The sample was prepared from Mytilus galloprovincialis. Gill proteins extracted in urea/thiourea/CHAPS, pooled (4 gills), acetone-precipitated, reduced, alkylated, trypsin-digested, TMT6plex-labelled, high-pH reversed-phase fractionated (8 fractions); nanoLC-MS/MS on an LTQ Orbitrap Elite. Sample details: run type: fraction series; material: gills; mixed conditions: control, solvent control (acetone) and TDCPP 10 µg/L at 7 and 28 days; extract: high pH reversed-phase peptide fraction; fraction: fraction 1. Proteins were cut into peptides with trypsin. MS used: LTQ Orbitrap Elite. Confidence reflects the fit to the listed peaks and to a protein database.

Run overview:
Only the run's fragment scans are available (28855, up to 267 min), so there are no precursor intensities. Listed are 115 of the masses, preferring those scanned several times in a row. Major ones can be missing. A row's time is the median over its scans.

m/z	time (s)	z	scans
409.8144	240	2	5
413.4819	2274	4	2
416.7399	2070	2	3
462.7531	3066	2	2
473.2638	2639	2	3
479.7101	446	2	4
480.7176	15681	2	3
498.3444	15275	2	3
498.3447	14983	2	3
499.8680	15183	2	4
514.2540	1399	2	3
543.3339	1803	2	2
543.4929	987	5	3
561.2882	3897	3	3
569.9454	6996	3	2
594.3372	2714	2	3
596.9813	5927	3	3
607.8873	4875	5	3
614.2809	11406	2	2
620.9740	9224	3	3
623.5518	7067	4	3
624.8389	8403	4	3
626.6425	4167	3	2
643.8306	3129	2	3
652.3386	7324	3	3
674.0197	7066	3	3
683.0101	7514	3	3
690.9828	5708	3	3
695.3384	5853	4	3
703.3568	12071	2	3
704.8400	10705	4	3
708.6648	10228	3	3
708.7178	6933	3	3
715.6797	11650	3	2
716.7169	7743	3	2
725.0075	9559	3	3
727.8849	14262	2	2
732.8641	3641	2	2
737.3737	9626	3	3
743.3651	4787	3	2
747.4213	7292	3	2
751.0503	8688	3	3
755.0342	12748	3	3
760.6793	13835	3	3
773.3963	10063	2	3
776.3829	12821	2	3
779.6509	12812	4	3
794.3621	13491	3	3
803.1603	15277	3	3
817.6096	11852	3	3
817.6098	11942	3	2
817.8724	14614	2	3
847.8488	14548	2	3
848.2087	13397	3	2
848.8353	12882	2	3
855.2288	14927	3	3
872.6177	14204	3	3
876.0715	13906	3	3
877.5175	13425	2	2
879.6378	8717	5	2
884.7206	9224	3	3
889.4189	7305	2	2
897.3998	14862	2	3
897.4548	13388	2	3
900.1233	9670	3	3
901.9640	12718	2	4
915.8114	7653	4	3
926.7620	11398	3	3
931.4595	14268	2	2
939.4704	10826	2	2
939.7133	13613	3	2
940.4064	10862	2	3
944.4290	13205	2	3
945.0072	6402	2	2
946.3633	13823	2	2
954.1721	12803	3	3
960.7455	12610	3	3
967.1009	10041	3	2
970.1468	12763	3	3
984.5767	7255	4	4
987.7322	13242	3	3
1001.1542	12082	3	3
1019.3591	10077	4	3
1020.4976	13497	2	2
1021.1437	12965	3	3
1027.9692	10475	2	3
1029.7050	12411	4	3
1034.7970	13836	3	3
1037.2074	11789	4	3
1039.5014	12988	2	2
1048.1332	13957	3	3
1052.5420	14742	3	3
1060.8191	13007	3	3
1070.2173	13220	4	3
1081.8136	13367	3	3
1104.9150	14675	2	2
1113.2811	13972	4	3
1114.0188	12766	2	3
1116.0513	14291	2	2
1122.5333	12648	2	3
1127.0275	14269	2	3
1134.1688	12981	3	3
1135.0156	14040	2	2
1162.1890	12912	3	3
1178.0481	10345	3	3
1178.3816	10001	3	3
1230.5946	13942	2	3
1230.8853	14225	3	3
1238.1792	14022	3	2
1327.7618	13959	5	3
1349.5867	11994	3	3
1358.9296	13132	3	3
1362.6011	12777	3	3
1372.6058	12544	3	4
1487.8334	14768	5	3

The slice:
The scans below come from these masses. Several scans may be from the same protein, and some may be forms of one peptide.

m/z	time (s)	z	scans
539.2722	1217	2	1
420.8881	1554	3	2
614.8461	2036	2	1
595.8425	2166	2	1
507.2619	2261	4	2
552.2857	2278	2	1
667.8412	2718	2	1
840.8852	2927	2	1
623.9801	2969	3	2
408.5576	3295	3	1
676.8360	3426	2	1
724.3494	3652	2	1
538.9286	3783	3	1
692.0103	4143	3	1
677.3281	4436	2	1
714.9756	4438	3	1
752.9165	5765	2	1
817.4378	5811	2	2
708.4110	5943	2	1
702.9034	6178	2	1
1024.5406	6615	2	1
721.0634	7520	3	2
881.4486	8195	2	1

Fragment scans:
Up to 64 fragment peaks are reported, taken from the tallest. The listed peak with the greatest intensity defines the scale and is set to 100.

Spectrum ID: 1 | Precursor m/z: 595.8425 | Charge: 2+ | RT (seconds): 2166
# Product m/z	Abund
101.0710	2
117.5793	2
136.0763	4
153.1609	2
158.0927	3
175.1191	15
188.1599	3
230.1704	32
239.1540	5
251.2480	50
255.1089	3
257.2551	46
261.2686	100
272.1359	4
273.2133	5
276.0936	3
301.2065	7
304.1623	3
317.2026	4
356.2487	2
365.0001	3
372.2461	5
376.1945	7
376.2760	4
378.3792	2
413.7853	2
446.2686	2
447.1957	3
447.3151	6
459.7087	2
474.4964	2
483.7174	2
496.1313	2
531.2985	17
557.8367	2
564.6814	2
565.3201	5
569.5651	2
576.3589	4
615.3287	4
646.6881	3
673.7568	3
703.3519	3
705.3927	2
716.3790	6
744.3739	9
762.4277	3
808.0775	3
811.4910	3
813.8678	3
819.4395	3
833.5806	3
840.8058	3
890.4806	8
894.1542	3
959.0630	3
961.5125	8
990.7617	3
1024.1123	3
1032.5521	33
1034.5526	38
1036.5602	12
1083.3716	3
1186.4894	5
Peptide matches:
#1 (+229.16)-AANEEAK(+229.16)	90%
Fragment matches: 230.1704 (intact tag), 273.2133 (a1), 301.2065 (b1), 372.2461 (b2), 376.2760 (y1), 447.3151 (y2), 576.3589 (y3), 615.3287 (b4), 705.3927 (y4), 716.3790 (a5), 744.3739 (b5), 819.4395 (y5), 890.4806 (y6)

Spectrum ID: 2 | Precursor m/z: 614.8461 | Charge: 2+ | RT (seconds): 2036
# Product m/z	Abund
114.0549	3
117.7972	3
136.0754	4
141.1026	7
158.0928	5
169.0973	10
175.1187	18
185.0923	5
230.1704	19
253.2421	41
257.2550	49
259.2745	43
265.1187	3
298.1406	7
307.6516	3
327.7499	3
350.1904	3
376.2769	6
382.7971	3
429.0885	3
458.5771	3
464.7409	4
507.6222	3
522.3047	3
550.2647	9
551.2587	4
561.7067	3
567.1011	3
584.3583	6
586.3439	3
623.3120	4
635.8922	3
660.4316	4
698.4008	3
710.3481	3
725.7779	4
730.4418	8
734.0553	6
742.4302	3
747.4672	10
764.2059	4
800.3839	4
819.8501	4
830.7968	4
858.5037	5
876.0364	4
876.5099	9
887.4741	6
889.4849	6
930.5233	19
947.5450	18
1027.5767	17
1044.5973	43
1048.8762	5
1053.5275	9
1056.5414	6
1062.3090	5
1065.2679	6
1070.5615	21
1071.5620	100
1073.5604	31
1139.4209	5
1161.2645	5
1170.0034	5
Peptide matches:
#1 (+42.01)-AAPAESK(+229.16)QR	99%
Fragment matches: 114.0549 (b1), 158.0928 (y1-NH3), 175.1187 (y1), 185.0923 (b2), 230.1704 (intact tag), 298.1406 (internal-PAE), 660.4316 (y3), 730.4418 (y4-NH3), 742.4302 (internal-PAESK(+229.16)), 747.4672 (y4), 858.5037 (y5-H2O), 876.5099 (y5), 930.5233 (y6-NH3), 947.5450 (y6), 1027.5767 (y7-NH3), 1044.5973 (y7)

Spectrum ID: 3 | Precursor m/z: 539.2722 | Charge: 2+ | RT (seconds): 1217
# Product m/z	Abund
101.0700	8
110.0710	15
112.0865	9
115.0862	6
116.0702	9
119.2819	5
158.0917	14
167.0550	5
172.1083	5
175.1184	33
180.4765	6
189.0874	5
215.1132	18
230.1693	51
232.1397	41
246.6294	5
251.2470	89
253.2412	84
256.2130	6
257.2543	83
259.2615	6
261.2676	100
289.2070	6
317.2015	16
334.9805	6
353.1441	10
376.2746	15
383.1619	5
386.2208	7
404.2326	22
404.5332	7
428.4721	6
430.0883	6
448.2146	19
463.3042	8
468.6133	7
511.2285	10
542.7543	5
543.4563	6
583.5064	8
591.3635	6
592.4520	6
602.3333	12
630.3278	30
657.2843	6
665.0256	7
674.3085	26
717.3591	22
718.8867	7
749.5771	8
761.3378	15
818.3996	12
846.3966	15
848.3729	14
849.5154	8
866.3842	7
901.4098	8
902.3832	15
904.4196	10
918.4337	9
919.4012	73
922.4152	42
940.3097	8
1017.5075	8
Peptide matches:
#1 (+229.16)-SSPESEGR	99%
Fragment matches: 112.0865 (imm. R-NH3), 158.0917 (y1-NH3), 175.1184 (y1), 215.1132 (y2-NH3), 230.1693 (intact tag), 232.1397 (y2), 289.2070 (a1), 317.2015 (b1), 386.2208 (b2-H2O), 404.2326 (b2), 448.2146 (y4), 602.3333 (a4), 630.3278 (b4), 657.2843 (y6-NH3), 674.3085 (y6), 717.3591 (b5), 761.3378 (y7), 846.3966 (b6)

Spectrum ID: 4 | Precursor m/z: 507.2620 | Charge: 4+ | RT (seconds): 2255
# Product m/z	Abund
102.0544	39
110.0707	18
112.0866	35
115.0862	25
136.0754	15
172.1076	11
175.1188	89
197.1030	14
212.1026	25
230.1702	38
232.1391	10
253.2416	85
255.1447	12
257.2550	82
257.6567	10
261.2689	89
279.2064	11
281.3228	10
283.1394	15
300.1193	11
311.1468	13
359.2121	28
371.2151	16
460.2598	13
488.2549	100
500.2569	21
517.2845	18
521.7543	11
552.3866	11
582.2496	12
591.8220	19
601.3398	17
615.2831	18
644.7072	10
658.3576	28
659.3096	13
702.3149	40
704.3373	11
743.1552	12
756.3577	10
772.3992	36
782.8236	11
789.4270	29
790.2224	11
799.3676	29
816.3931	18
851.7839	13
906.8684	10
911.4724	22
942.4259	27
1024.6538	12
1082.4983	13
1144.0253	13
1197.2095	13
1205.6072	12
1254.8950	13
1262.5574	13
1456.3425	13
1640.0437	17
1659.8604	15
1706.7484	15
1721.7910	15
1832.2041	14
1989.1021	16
Peptide matches:
#1 (+229.16)-EELGGGRPGGAPSDEGRR	90%
Fragment matches: 102.0544 (imm. E), 112.0866 (imm. R-NH3), 175.1188 (y1), 212.1026 (internal-PGG), 230.1702 (intact tag), 283.1394 (internal-PGGA), 300.1193 (internal-PSD), 359.2121 (b1), 371.2151 (y3-NH3), 460.2598 (a2), 488.2549 (b2), 500.2569 (y4-NH3), 517.2845 (y4), 601.3398 (b3), 615.2831 (y5-NH3), 658.3576 (b4), 702.3149 (y6-NH3), 704.3373 (y15-H2O++), 772.3992 (b6), 799.3676 (y7-NH3), 816.3931 (y7), 911.4724 (b7-NH3)

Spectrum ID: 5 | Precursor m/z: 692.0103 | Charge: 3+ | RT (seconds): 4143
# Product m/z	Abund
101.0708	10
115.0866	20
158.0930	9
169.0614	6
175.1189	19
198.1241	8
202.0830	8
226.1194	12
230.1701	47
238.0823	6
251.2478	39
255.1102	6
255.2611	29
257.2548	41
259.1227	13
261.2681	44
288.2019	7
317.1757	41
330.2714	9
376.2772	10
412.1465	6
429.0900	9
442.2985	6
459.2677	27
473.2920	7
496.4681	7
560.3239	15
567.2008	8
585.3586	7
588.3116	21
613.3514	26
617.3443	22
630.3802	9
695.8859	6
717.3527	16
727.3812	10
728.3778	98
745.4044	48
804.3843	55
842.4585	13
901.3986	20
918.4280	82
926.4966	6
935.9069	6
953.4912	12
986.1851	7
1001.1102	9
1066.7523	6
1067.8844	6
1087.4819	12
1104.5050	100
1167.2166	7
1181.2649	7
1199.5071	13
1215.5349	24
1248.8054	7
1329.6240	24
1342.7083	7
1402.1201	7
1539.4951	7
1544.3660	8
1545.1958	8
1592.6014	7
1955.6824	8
Peptide matches:
#1 QGSK(+229.16)DPQWNSEEGNLR	99%
Fragment matches: 101.0708 (a1), 158.0930 (a2), 169.0614 (b2-NH3), 175.1189 (y1), 198.1241 (internal-PQ-CO), 202.0830 (internal-NS), 226.1194 (internal-PQ), 230.1701 (intact tag), 255.1102 (b3-H2O), 288.2019 (y2), 459.2677 (y4), 473.2920 (internal-K(+229.16)D), 560.3239 (internal-SK(+229.16)D), 588.3116 (y5), 613.3514 (b4-NH3), 617.3443 (internal-GSK(+229.16)D), 630.3802 (b4), 717.3527 (y6), 728.3778 (b5-NH3), 745.4044 (b5), 804.3843 (y7), 842.4585 (b6), 901.3986 (y8-NH3), 918.4280 (y8), 953.4912 (b7-NH3), 1087.4819 (y9-NH3), 1104.5050 (y9), 1215.5349 (y10-NH3), 1329.6240 (y11)

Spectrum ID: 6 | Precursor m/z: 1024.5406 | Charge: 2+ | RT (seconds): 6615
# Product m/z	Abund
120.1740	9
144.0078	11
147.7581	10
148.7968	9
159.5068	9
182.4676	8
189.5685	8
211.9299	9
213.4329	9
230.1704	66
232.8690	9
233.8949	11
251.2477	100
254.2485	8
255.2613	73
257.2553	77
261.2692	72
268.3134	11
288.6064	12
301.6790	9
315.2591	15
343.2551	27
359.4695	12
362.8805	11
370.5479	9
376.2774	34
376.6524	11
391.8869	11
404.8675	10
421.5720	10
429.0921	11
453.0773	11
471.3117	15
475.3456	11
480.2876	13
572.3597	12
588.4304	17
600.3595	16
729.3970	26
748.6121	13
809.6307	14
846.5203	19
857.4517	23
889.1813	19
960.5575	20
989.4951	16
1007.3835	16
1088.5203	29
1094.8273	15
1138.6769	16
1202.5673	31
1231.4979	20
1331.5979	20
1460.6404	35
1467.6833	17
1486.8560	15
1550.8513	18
Peptide matches:
#1 (+229.16)-LQEEQC(+57.02)ANEELVK(+229.16)	99%
Fragment matches: 230.1704 (intact tag), 315.2591 (a1), 343.2551 (b1), 376.2774 (y1), 471.3117 (b2), 475.3456 (y2), 572.3597 (a3), 588.4304 (y3), 600.3595 (b3), 729.3970 (b4), 846.5203 (y5), 857.4517 (b5), 960.5575 (y6), 1088.5203 (b7), 1202.5673 (b8), 1331.5979 (b9), 1460.6404 (b10)

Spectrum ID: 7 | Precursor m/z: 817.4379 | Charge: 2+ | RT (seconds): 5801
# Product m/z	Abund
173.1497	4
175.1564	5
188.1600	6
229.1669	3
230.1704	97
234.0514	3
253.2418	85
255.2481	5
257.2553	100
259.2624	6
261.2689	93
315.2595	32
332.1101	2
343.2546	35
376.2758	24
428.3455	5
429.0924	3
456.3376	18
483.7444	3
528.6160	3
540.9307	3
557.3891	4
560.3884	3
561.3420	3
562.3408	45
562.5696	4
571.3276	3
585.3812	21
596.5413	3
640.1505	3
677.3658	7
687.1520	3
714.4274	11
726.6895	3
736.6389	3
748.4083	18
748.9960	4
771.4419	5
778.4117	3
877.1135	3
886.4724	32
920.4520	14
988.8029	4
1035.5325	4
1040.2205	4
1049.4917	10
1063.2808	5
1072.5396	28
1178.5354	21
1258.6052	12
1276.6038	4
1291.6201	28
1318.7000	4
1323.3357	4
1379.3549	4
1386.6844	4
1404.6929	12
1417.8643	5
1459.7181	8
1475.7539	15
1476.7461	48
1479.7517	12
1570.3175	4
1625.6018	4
Peptide matches:
#1 (+229.16)-IIEEGDADGEK(+229.16)	99%
Fragment matches: 230.1704 (intact tag), 315.2595 (a1), 343.2546 (b1), 376.2758 (y1), 428.3455 (a2), 456.3376 (b2), 557.3891 (a3), 562.3408 (y3), 585.3812 (b3), 677.3658 (y4), 714.4274 (b4), 748.4083 (y5), 771.4419 (b5), 886.4724 (b6), 920.4520 (y7), 1049.4917 (y8), 1072.5396 (b8), 1178.5354 (y9), 1258.6052 (b10), 1291.6201 (y10)

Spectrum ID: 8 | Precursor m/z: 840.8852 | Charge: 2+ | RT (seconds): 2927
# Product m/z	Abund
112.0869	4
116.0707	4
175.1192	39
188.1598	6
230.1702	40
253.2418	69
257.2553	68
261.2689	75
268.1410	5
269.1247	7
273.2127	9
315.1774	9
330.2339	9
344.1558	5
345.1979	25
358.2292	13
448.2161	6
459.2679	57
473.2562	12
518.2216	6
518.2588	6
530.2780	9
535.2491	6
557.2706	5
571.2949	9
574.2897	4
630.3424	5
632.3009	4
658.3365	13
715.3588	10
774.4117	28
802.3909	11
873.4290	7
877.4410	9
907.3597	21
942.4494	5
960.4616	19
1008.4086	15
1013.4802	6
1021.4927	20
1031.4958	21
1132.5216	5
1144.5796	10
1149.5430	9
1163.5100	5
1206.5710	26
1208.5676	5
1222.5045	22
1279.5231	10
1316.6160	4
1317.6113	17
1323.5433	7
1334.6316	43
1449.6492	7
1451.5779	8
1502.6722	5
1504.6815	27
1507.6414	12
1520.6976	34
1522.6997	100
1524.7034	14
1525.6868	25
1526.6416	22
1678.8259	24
Peptide matches:
#1 (+229.16)-QC(+57.02)NC(+57.02)DTVDGVQR	99%
Fragment matches: 112.0869 (imm. R-NH3), 175.1192 (y1), 230.1702 (intact tag), 330.2339 (a1), 358.2292 (b1), 459.2679 (y4), 518.2588 (b2), 557.2706 (y5-NH3), 574.2897 (y5), 632.3009 (b3), 774.4117 (y7), 907.3597 (b5), 1008.4086 (b6), 1163.5100 (y10), 1222.5045 (b8), 1279.5231 (b9), 1323.5433 (y11)

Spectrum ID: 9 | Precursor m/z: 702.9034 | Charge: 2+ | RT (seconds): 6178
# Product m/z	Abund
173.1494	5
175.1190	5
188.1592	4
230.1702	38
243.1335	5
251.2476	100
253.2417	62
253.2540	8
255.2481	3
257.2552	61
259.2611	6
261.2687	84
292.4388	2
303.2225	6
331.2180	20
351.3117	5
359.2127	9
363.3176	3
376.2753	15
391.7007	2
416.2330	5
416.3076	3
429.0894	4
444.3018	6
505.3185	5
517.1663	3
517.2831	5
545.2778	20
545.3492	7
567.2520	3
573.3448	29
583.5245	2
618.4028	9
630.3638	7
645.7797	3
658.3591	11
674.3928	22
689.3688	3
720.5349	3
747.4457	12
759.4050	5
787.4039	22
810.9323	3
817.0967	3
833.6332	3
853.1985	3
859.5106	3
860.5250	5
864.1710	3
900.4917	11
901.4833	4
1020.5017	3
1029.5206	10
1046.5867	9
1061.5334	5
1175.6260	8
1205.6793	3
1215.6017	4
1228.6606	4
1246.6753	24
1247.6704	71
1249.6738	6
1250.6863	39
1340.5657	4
Peptide matches:
#1 (+229.16)-EGEIELEK(+229.16)	99%
Fragment matches: 230.1702 (intact tag), 331.2180 (a1), 359.2127 (b1), 376.2753 (y1), 416.2330 (b2), 505.3185 (y2), 517.2831 (a3), 545.2778 (b3), 618.4028 (y3), 630.3638 (a4), 658.3591 (b4), 747.4457 (y4), 759.4050 (a5), 787.4039 (b5), 860.5250 (y5), 900.4917 (b6), 1029.5206 (b7), 1046.5867 (y7)

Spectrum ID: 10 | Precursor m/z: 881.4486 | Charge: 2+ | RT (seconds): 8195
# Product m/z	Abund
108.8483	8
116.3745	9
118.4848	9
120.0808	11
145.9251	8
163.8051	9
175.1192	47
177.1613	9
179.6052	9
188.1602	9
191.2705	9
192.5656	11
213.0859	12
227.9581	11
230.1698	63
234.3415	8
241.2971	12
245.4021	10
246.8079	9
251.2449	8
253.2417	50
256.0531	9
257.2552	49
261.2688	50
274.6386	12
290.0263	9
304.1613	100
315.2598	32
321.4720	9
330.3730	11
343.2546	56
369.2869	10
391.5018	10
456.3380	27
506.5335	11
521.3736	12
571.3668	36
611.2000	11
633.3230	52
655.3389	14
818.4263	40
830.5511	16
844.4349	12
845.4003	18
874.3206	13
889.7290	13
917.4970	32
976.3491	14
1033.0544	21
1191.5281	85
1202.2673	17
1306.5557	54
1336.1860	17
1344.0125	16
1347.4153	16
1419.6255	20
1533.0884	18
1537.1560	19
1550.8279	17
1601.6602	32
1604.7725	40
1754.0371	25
Peptide matches:
#1 (+229.16)-LIN(+0.98)C(+57.02)SVPDTIDER	99%
Fragment matches: 175.1192 (y1), 213.0859 (internal-PD), 230.1698 (intact tag), 304.1613 (y2), 315.2598 (a1), 343.2546 (b1), 456.3380 (b2), 571.3668 (b3), 633.3230 (y5), 818.4263 (b5), 845.4003 (y7), 917.4970 (b6), 1191.5281 (y10), 1306.5557 (y11)

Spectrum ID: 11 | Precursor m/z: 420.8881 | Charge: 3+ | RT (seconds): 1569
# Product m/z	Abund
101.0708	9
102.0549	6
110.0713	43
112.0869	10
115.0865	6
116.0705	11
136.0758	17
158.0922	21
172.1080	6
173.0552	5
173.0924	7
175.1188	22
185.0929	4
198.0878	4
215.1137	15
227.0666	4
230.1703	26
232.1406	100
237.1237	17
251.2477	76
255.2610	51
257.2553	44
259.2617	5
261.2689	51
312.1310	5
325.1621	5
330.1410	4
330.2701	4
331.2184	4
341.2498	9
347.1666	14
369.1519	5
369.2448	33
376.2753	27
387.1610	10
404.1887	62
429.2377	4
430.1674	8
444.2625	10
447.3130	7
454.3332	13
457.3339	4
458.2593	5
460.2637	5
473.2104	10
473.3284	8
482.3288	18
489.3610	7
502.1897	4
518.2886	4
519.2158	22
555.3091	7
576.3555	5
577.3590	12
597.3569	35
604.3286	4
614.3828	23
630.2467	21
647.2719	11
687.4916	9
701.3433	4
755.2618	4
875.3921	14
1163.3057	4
Peptide matches:
#1 (+229.16)-RLDQN(+0.98)GDGR	99%
Fragment matches: 101.0708 (imm. Q), 112.0869 (imm. R-NH3), 158.0922 (y1-NH3), 175.1188 (y1), 215.1137 (y2-NH3), 230.1703 (intact tag), 232.1406 (y2), 330.1410 (y3-NH3), 347.1666 (y3), 387.1610 (y4-NH3), 404.1887 (y4), 429.2377 (b5++), 482.3288 (b2-NH3), 502.1897 (y5-NH3), 519.2158 (y5), 597.3569 (b3-NH3), 614.3828 (b3), 630.2467 (y6-NH3), 647.2719 (y6), 875.3921 (y8)

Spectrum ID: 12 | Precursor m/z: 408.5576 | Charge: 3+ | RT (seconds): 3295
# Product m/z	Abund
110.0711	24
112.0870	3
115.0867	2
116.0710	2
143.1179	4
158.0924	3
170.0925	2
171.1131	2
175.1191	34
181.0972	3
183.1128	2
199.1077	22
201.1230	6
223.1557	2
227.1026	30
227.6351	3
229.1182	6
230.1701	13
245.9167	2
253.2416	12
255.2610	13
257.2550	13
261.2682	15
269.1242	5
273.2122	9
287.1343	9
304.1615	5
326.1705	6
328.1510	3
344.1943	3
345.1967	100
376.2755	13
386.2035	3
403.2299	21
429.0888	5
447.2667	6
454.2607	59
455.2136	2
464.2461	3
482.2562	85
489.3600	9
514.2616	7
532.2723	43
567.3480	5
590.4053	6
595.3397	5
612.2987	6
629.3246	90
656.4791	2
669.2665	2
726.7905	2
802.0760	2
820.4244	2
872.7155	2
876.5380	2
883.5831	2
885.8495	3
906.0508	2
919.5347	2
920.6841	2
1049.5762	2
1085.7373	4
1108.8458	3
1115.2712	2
Peptide matches:
#1 (+229.16)-DHIPEVER	99%
Fragment matches: 110.0711 (imm. H), 112.0870 (imm. R-NH3), 158.0924 (y1-NH3), 175.1191 (y1), 199.1077 (internal-PE-CO), 201.1230 (internal-EV-CO), 227.1026 (internal-PE), 229.1182 (internal-EV), 230.1701 (intact tag), 287.1343 (y2-NH3), 304.1615 (y2), 326.1705 (internal-PEV), 345.1967 (b1), 386.2035 (y3-NH3), 403.2299 (y3), 454.2607 (a2), 455.2136 (internal-PEVE), 464.2461 (b2-H2O), 482.2562 (b2), 514.2616 (y4-H2O), 532.2723 (y4), 567.3480 (a3), 595.3397 (b3), 612.2987 (y5-NH3), 629.3246 (y5)

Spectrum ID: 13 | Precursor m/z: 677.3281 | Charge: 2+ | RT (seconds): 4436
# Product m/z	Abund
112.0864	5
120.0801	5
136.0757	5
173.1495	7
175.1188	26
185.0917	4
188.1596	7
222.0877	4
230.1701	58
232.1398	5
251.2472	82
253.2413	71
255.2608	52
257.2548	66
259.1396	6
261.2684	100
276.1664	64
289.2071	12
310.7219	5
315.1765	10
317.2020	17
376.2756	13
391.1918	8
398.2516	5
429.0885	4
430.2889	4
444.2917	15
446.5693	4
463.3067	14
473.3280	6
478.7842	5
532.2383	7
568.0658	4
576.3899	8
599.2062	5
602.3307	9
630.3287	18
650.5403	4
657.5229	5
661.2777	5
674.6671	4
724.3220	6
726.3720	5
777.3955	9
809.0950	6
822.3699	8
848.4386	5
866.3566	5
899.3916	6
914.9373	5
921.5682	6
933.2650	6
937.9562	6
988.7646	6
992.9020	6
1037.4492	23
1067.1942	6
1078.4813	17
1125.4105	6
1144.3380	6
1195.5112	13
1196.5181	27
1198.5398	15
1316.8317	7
Peptide matches:
#1 (+229.16)-SPSEFADDTR	99%
Fragment matches: 112.0864 (imm. R-NH3), 120.0801 (imm. F), 175.1188 (y1), 230.1701 (intact tag), 259.1396 (y2-NH3), 276.1664 (y2), 289.2071 (a1), 317.2020 (b1), 391.1918 (y3), 532.2383 (internal-PSEFA), 602.3307 (a4), 630.3287 (b4), 724.3220 (y6), 777.3955 (b5), 848.4386 (b6), 1037.4492 (y9), 1078.4813 (b8)

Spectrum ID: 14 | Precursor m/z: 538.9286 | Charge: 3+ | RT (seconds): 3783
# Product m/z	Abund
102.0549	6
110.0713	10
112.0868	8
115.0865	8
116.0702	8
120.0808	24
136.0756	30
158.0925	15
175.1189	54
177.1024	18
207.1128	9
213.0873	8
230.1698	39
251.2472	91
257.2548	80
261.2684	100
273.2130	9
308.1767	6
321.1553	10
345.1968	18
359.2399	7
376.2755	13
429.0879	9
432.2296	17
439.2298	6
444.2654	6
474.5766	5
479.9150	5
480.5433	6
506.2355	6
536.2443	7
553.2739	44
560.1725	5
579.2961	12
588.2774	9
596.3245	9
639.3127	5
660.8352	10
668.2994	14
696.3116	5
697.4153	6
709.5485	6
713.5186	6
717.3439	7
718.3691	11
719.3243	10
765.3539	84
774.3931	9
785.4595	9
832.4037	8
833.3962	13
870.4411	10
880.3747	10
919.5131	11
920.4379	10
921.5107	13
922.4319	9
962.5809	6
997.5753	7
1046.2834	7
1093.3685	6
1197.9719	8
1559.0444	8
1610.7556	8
Peptide matches:
#1 (+229.16)-DSFRDPDNTYR	99%
Fragment matches: 112.0868 (imm. R-NH3), 120.0808 (imm. F), 136.0756 (imm. Y), 158.0925 (y1-NH3), 175.1189 (y1), 230.1698 (intact tag), 321.1553 (y2-NH3), 345.1968 (b1), 432.2296 (b2), 439.2298 (y3), 506.2355 (internal-SFRD), 536.2443 (y4-NH3), 553.2739 (y4), 579.2961 (b3), 668.2994 (y5), 718.3691 (b4-NH3), 765.3539 (y6), 833.3962 (b5-NH3), 880.3747 (y7)

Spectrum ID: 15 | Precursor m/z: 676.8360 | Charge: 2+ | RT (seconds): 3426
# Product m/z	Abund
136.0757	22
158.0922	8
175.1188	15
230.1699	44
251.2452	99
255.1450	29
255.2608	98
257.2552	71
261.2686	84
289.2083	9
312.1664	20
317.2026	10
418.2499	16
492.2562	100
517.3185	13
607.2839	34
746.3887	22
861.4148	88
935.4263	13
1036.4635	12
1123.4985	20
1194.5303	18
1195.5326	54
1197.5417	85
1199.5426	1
Peptide matches:
#1 (+229.16)-STVNDDYGPR	99%
Fragment matches: 136.0757 (imm. Y), 158.0922 (y1-NH3), 175.1188 (y1), 230.1699 (intact tag), 255.1450 (y2-NH3), 289.2083 (a1), 312.1664 (y3-NH3), 317.2026 (b1), 418.2499 (b2), 492.2562 (y4), 517.3185 (b3), 607.2839 (y5), 746.3887 (b5), 861.4148 (b6), 935.4263 (y8), 1036.4635 (y9)

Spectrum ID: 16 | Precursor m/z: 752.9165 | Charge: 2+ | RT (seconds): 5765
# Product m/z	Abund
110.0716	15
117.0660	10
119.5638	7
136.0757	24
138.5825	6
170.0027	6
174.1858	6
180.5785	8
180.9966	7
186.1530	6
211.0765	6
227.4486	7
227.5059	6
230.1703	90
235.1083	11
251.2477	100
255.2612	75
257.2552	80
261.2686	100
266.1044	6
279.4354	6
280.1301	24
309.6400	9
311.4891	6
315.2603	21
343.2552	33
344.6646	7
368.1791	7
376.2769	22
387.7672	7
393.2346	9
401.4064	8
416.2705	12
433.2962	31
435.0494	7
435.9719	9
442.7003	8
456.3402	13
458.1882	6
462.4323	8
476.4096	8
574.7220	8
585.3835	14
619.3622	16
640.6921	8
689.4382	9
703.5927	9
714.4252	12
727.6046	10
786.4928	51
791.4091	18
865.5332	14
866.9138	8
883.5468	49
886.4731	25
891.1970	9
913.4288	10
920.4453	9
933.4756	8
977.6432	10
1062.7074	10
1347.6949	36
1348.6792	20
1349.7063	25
Peptide matches:
#1 (+229.16)-IIEEGDADGK(+229.16)	99%
Fragment matches: 230.1703 (intact tag), 315.2603 (a1), 343.2552 (b1), 376.2769 (y1), 416.2705 (y2-NH3), 433.2962 (y2), 456.3402 (b2), 585.3835 (b3), 619.3622 (y4), 714.4252 (b4), 791.4091 (y6), 886.4731 (b6), 920.4453 (y7)

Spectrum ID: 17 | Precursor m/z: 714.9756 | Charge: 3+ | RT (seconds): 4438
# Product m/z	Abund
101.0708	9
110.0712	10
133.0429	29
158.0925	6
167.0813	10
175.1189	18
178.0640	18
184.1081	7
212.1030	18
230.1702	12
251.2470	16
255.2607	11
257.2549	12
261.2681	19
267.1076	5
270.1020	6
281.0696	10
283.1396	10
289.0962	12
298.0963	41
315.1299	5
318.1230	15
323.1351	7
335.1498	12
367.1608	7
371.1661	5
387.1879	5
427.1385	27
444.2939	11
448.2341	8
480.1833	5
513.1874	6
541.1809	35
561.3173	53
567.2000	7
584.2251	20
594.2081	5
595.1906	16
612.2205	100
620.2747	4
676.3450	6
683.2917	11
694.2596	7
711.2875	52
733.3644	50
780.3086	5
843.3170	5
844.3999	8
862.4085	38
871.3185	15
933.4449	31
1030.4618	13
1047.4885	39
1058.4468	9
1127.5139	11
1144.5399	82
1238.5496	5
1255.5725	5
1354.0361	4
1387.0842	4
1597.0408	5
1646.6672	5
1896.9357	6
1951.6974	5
Peptide matches:
#1 C(+57.02)HENAVC(+57.02)QPNAEGDLLC(+57.02)R	99%
Fragment matches: 101.0708 (imm. Q), 110.0712 (imm. H), 133.0429 (a1), 158.0925 (y1-NH3), 175.1189 (y1), 184.1081 (internal-PN-CO), 212.1030 (internal-PN), 267.1076 (internal-HE), 270.1020 (a2), 283.1396 (internal-PNA), 289.0962 (internal-C(+57.02)Q), 298.0963 (b2), 315.1299 (internal-ENA), 318.1230 (y2-NH3), 335.1498 (y2), 427.1385 (b3), 448.2341 (y3), 513.1874 (a4), 541.1809 (b4), 561.3173 (y4), 584.2251 (a5), 594.2081 (b5-H2O), 595.1906 (b5-NH3), 612.2205 (b5), 676.3450 (y5), 683.2917 (a6), 694.2596 (b6-NH3), 711.2875 (b6), 733.3644 (y6), 844.3999 (y7-H2O), 862.4085 (y7), 871.3185 (b7), 933.4449 (y8), 1030.4618 (y9-NH3), 1047.4885 (y9), 1127.5139 (y10-NH3), 1144.5399 (y10), 1255.5725 (y11-NH3)

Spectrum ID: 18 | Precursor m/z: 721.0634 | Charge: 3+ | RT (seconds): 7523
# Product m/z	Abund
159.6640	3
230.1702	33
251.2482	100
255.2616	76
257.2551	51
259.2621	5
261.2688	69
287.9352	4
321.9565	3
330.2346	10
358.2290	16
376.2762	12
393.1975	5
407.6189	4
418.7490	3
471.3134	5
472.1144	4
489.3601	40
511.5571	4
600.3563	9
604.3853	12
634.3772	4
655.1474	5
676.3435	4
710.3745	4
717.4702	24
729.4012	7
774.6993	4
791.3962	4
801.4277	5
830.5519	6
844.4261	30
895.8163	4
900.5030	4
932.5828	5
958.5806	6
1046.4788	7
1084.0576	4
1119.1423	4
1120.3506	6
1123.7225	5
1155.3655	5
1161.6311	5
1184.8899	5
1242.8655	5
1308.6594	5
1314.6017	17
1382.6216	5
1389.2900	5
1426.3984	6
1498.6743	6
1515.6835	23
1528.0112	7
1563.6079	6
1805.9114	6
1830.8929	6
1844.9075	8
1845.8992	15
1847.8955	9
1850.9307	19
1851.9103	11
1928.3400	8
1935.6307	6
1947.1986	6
Peptide matches:
#1 (+229.16)-QIEEDSDREILDIK(+229.16)	99%
Fragment matches: 230.1702 (intact tag), 330.2346 (a1), 358.2290 (b1), 376.2762 (y1), 471.3134 (b2), 489.3601 (y2), 600.3563 (b3), 604.3853 (y3), 717.4702 (y4), 729.4012 (b4), 830.5519 (y5), 844.4261 (b5), 1046.4788 (b7), 1314.6017 (b9-NH3)

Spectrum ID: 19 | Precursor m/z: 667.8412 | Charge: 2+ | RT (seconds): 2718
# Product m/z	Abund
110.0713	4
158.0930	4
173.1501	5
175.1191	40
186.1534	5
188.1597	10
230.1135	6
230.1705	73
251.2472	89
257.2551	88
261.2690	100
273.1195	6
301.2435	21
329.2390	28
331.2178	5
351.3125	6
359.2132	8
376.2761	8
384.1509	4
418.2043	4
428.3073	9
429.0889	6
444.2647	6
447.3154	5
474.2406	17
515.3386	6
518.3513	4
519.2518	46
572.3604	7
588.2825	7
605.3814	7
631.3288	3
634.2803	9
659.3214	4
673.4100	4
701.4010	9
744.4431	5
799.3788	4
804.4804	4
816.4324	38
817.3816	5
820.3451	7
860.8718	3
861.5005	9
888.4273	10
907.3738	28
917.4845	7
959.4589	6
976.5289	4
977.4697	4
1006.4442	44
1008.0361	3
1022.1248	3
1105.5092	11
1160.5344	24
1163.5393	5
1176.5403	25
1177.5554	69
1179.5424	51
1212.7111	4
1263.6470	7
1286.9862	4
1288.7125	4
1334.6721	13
Peptide matches:
#1 (+229.16)-VVSGEDTQDR	99%
Fragment matches: 158.0930 (y1-NH3), 175.1191 (y1), 230.1705 (intact tag), 273.1195 (y2-NH3), 301.2435 (a1), 329.2390 (b1), 418.2043 (y3), 428.3073 (b2), 515.3386 (b3), 519.2518 (y4), 572.3604 (b4), 634.2803 (y5), 673.4100 (a5), 701.4010 (b5), 816.4324 (b6), 820.3451 (y7), 907.3738 (y8), 917.4845 (b7), 1006.4442 (y9), 1334.6721 (p)

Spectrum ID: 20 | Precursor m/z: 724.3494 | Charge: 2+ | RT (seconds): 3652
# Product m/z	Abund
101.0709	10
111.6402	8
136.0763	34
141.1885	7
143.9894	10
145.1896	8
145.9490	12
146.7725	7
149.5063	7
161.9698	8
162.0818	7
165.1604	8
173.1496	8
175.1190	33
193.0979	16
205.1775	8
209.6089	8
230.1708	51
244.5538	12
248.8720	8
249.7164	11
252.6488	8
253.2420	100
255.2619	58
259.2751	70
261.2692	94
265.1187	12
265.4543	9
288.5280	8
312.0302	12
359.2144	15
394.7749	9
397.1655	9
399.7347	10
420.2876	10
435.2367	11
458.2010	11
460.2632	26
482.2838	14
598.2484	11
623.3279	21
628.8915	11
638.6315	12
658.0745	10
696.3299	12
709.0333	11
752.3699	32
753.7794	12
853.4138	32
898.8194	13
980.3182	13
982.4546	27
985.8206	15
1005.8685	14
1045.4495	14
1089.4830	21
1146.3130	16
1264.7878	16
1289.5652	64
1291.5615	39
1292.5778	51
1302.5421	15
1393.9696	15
Peptide matches:
#1 (+229.16)-ETYETEQYR	85%
#2 none of these	15%
Fragment matches: 101.0709 (imm. Q), 136.0763 (imm. Y), 175.1190 (y1), 230.1708 (intact tag), 359.2144 (b1), 460.2632 (b2), 623.3279 (b3), 696.3299 (y5), 752.3699 (b4), 853.4138 (b5), 982.4546 (b6), 1089.4830 (y8)

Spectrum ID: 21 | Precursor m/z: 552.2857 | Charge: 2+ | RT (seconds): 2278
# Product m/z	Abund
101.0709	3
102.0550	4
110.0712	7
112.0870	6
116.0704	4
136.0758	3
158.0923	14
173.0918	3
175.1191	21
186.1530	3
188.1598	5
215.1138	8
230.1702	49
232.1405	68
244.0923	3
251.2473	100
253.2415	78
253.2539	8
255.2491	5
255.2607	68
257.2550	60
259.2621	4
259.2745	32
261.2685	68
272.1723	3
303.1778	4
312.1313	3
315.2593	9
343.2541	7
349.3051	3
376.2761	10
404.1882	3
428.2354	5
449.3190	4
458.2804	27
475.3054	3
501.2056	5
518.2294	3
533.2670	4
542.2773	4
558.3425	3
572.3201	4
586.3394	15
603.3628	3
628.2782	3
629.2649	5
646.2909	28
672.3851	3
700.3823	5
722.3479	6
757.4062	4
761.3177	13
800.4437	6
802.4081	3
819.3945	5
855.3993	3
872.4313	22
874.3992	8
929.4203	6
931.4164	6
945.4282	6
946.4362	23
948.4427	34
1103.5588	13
Against scan 11, the neutral mass is about 157.09 Da lighter. Shared peaks include that scan's y1, y2 and y4.
Peptide matches:
#1 (+229.16)-LDQNGDGR	99%
Fragment matches: 101.0709 (imm. Q), 112.0870 (imm. R-NH3), 158.0923 (y1-NH3), 175.1191 (y1), 215.1138 (y2-NH3), 230.1702 (intact tag), 232.1405 (y2), 315.2593 (a1), 343.2541 (b1), 404.1882 (y4), 458.2804 (b2), 501.2056 (y5-NH3), 518.2294 (y5), 558.3425 (a3), 586.3394 (b3), 628.2782 (y6-H2O), 629.2649 (y6-NH3), 646.2909 (y6), 672.3851 (a4), 700.3823 (b4), 757.4062 (b5), 761.3177 (y7), 855.3993 (b6-NH3), 872.4313 (b6), 1103.5588 (p)

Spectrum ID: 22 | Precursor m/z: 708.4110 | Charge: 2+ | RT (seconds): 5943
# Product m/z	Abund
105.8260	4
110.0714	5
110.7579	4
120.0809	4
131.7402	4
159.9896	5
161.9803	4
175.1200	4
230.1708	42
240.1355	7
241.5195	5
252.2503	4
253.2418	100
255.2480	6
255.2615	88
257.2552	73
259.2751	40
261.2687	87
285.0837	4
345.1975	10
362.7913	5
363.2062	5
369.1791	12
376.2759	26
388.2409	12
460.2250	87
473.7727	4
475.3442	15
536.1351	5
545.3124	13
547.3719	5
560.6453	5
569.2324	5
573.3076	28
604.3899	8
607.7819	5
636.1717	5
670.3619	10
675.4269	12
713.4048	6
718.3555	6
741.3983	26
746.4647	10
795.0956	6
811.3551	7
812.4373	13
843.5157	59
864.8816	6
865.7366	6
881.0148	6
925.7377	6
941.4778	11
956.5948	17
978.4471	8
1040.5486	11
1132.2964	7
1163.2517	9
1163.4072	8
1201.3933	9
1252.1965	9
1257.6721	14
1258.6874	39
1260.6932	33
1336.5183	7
Peptide matches:
#1 (+229.16)-DDLPAAEVK(+229.16)	99%
Fragment matches: 230.1708 (intact tag), 240.1355 (internal-PAA), 345.1975 (b1), 369.1791 (internal-PAAE), 376.2759 (y1), 460.2250 (b2), 475.3442 (y2), 545.3124 (a3), 573.3076 (b3), 604.3899 (y3), 670.3619 (b4), 675.4269 (y4), 713.4048 (a5), 741.3983 (b5), 746.4647 (y5), 812.4373 (b6), 843.5157 (y6), 941.4778 (b7), 956.5948 (y7), 1040.5486 (b8)

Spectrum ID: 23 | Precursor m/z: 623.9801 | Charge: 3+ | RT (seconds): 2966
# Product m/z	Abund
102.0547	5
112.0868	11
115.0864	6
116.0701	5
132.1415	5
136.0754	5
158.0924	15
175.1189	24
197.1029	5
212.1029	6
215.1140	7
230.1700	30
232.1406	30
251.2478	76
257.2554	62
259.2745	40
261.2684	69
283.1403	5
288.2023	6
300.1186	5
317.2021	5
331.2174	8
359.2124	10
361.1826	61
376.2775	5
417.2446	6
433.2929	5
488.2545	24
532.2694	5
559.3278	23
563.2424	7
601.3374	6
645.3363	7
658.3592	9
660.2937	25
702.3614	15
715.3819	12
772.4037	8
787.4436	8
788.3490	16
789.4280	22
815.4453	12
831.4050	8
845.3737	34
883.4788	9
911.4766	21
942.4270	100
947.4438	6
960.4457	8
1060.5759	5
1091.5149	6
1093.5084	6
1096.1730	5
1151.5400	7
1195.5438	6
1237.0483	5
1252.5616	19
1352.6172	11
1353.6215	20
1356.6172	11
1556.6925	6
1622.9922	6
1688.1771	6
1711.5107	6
Relative to scan 4, the neutral mass is about 156.10 Da lighter. The peaks in common include that scan's b1, b2, b3, b4, b6 and y1. Shifted by that mass: that scan's y4 to 361.1826 (y3 here), y7 to 660.2937 (y6 here).
Peptide matches:
#1 (+229.16)-EELGGGRPGGAPSDEGR	99%
Fragment matches: 102.0547 (imm. E), 112.0868 (imm. R-NH3), 158.0924 (y1-NH3), 175.1189 (y1), 212.1029 (internal-PGG), 215.1140 (y2-NH3), 230.1700 (intact tag), 232.1406 (y2), 283.1403 (internal-PGGA), 300.1186 (internal-PSD), 331.2174 (a1), 359.2124 (b1), 361.1826 (y3), 488.2545 (b2), 563.2424 (y5), 601.3374 (b3), 645.3363 (b12-H2O++), 658.3592 (b4), 660.2937 (y6), 715.3819 (b5), 772.4037 (b6), 788.3490 (y8), 845.3737 (y9), 911.4766 (b7-NH3), 942.4270 (y10), 1195.5438 (y13-NH3), 1252.5616 (y14-NH3)

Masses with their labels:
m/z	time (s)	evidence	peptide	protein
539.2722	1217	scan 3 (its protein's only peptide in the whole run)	(+229.16)-SSPESEGR	Vesicle-associated membrane protein-associated protein A (A0A8B6H3D0) (rests on one peptide)
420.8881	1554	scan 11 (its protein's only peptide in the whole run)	(+229.16)-RLDQN(+0.98)GDGR	EF-hand domain-containing protein (A0A8B6HUJ9) (rests on one peptide)
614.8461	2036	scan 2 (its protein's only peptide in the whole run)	(+42.01)-AAPAESK(+229.16)QR	UspA domain-containing protein (A0A8B6DM95) (rests on one peptide)
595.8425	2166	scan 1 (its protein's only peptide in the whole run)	(+229.16)-AANEEAK(+229.16)	Ubiquitin-conjugating enzyme E2 J1 (A0A8B6BKI1) (rests on one peptide)
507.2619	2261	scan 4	(+229.16)-EELGGGRPGGAPSDEGRR	Eukaryotic translation initiation factor 3 subunit A (A0A8B6EYI6)
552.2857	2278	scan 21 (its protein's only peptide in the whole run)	(+229.16)-LDQNGDGR	EF-hand domain-containing protein (A0A8B6HUJ9) (rests on one peptide)
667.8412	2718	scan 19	(+229.16)-VVSGEDTQDR	Eukaryotic translation initiation factor 3 subunit A (A0A8B6EYI6)
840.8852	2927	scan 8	(+229.16)-QC(+57.02)NC(+57.02)DTVDGVQR	Fibrillin 1 (A0A8B6FAX5)
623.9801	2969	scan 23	(+229.16)-EELGGGRPGGAPSDEGR	Eukaryotic translation initiation factor 3 subunit A (A0A8B6EYI6)
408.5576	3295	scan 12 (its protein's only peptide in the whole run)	(+229.16)-DHIPEVER	Proline iminopeptidase (A0A8B6FIV8) (rests on one peptide)
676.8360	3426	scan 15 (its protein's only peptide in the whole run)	(+229.16)-STVNDDYGPR	Uncharacterized protein (A0A8B6H5N1) (rests on one peptide)
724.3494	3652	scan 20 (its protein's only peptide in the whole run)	(+229.16)-ETYETEQYR	Caspase family p20 domain-containing protein (A0A8B6GPT5) (rests on one peptide)
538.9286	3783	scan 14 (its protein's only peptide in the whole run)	(+229.16)-DSFRDPDNTYR	AP-1 complex subunit gamma (A0A8B6BJ79) (rests on one peptide)
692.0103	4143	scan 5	QGSK(+229.16)DPQWNSEEGNLR	Echinoderm microtubule-associated protein-like 1/2 (A0A8B6GX62)
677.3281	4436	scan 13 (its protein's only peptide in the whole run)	(+229.16)-SPSEFADDTR	Bromodomain-containing protein 4 (A0A8B6DM61) (rests on one peptide)
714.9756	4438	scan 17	C(+57.02)HENAVC(+57.02)QPNAEGDLLC(+57.02)R	Uncharacterized protein (A0A8B6ERS9)
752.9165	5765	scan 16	(+229.16)-IIEEGDADGK(+229.16)	Neural cell adhesion molecule (A0A8B6EE91)
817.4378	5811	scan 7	(+229.16)-IIEEGDADGEK(+229.16)	a variant or close relative of Neural cell adhesion molecule (A0A8B6EE91)
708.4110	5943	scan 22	(+229.16)-DDLPAAEVK(+229.16)	Fibrillin 1 (A0A8B6FAX5)
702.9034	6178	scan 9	(+229.16)-EGEIELEK(+229.16)	Outer dense fiber protein 2 (A0A8B6FSY5)
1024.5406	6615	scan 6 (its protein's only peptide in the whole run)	(+229.16)-LQEEQC(+57.02)ANEELVK(+229.16)	Thioredoxin domain-containing protein 17 (A0A8B6C797) (rests on one peptide)
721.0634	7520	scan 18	(+229.16)-QIEEDSDREILDIK(+229.16)	EML-like second beta-propeller domain-containing protein (A0A8B6GWZ7)
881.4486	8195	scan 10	(+229.16)-LIN(+0.98)C(+57.02)SVPDTIDER	Plastin-3 (A0A8B6C763)

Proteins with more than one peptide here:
- Scans 4, 19 and 23: 3 peptides of Eukaryotic translation initiation factor 3 subunit A (MGAL_10B047468, A0A8B6EYI6). These scans cover residues 131-140 and 870-887 of its 921 residues.
- Scans 7 and 16: 2 peptides of Neural cell adhesion molecule (MGAL_10B029499, A0A8B6EE91) or of its close relatives.
- Scans 8 and 22: 2 peptides of Fibrillin 1 (MGAL_10B019865, A0A8B6FAX5). These scans cover residues 41-52 and 265-273 of its 663 residues.
- Scans 11 and 21: 2 peptides of EF-hand domain-containing protein (MGAL_10B022822, A0A8B6HUJ9). These scans cover residues 351-359 of its 379 residues.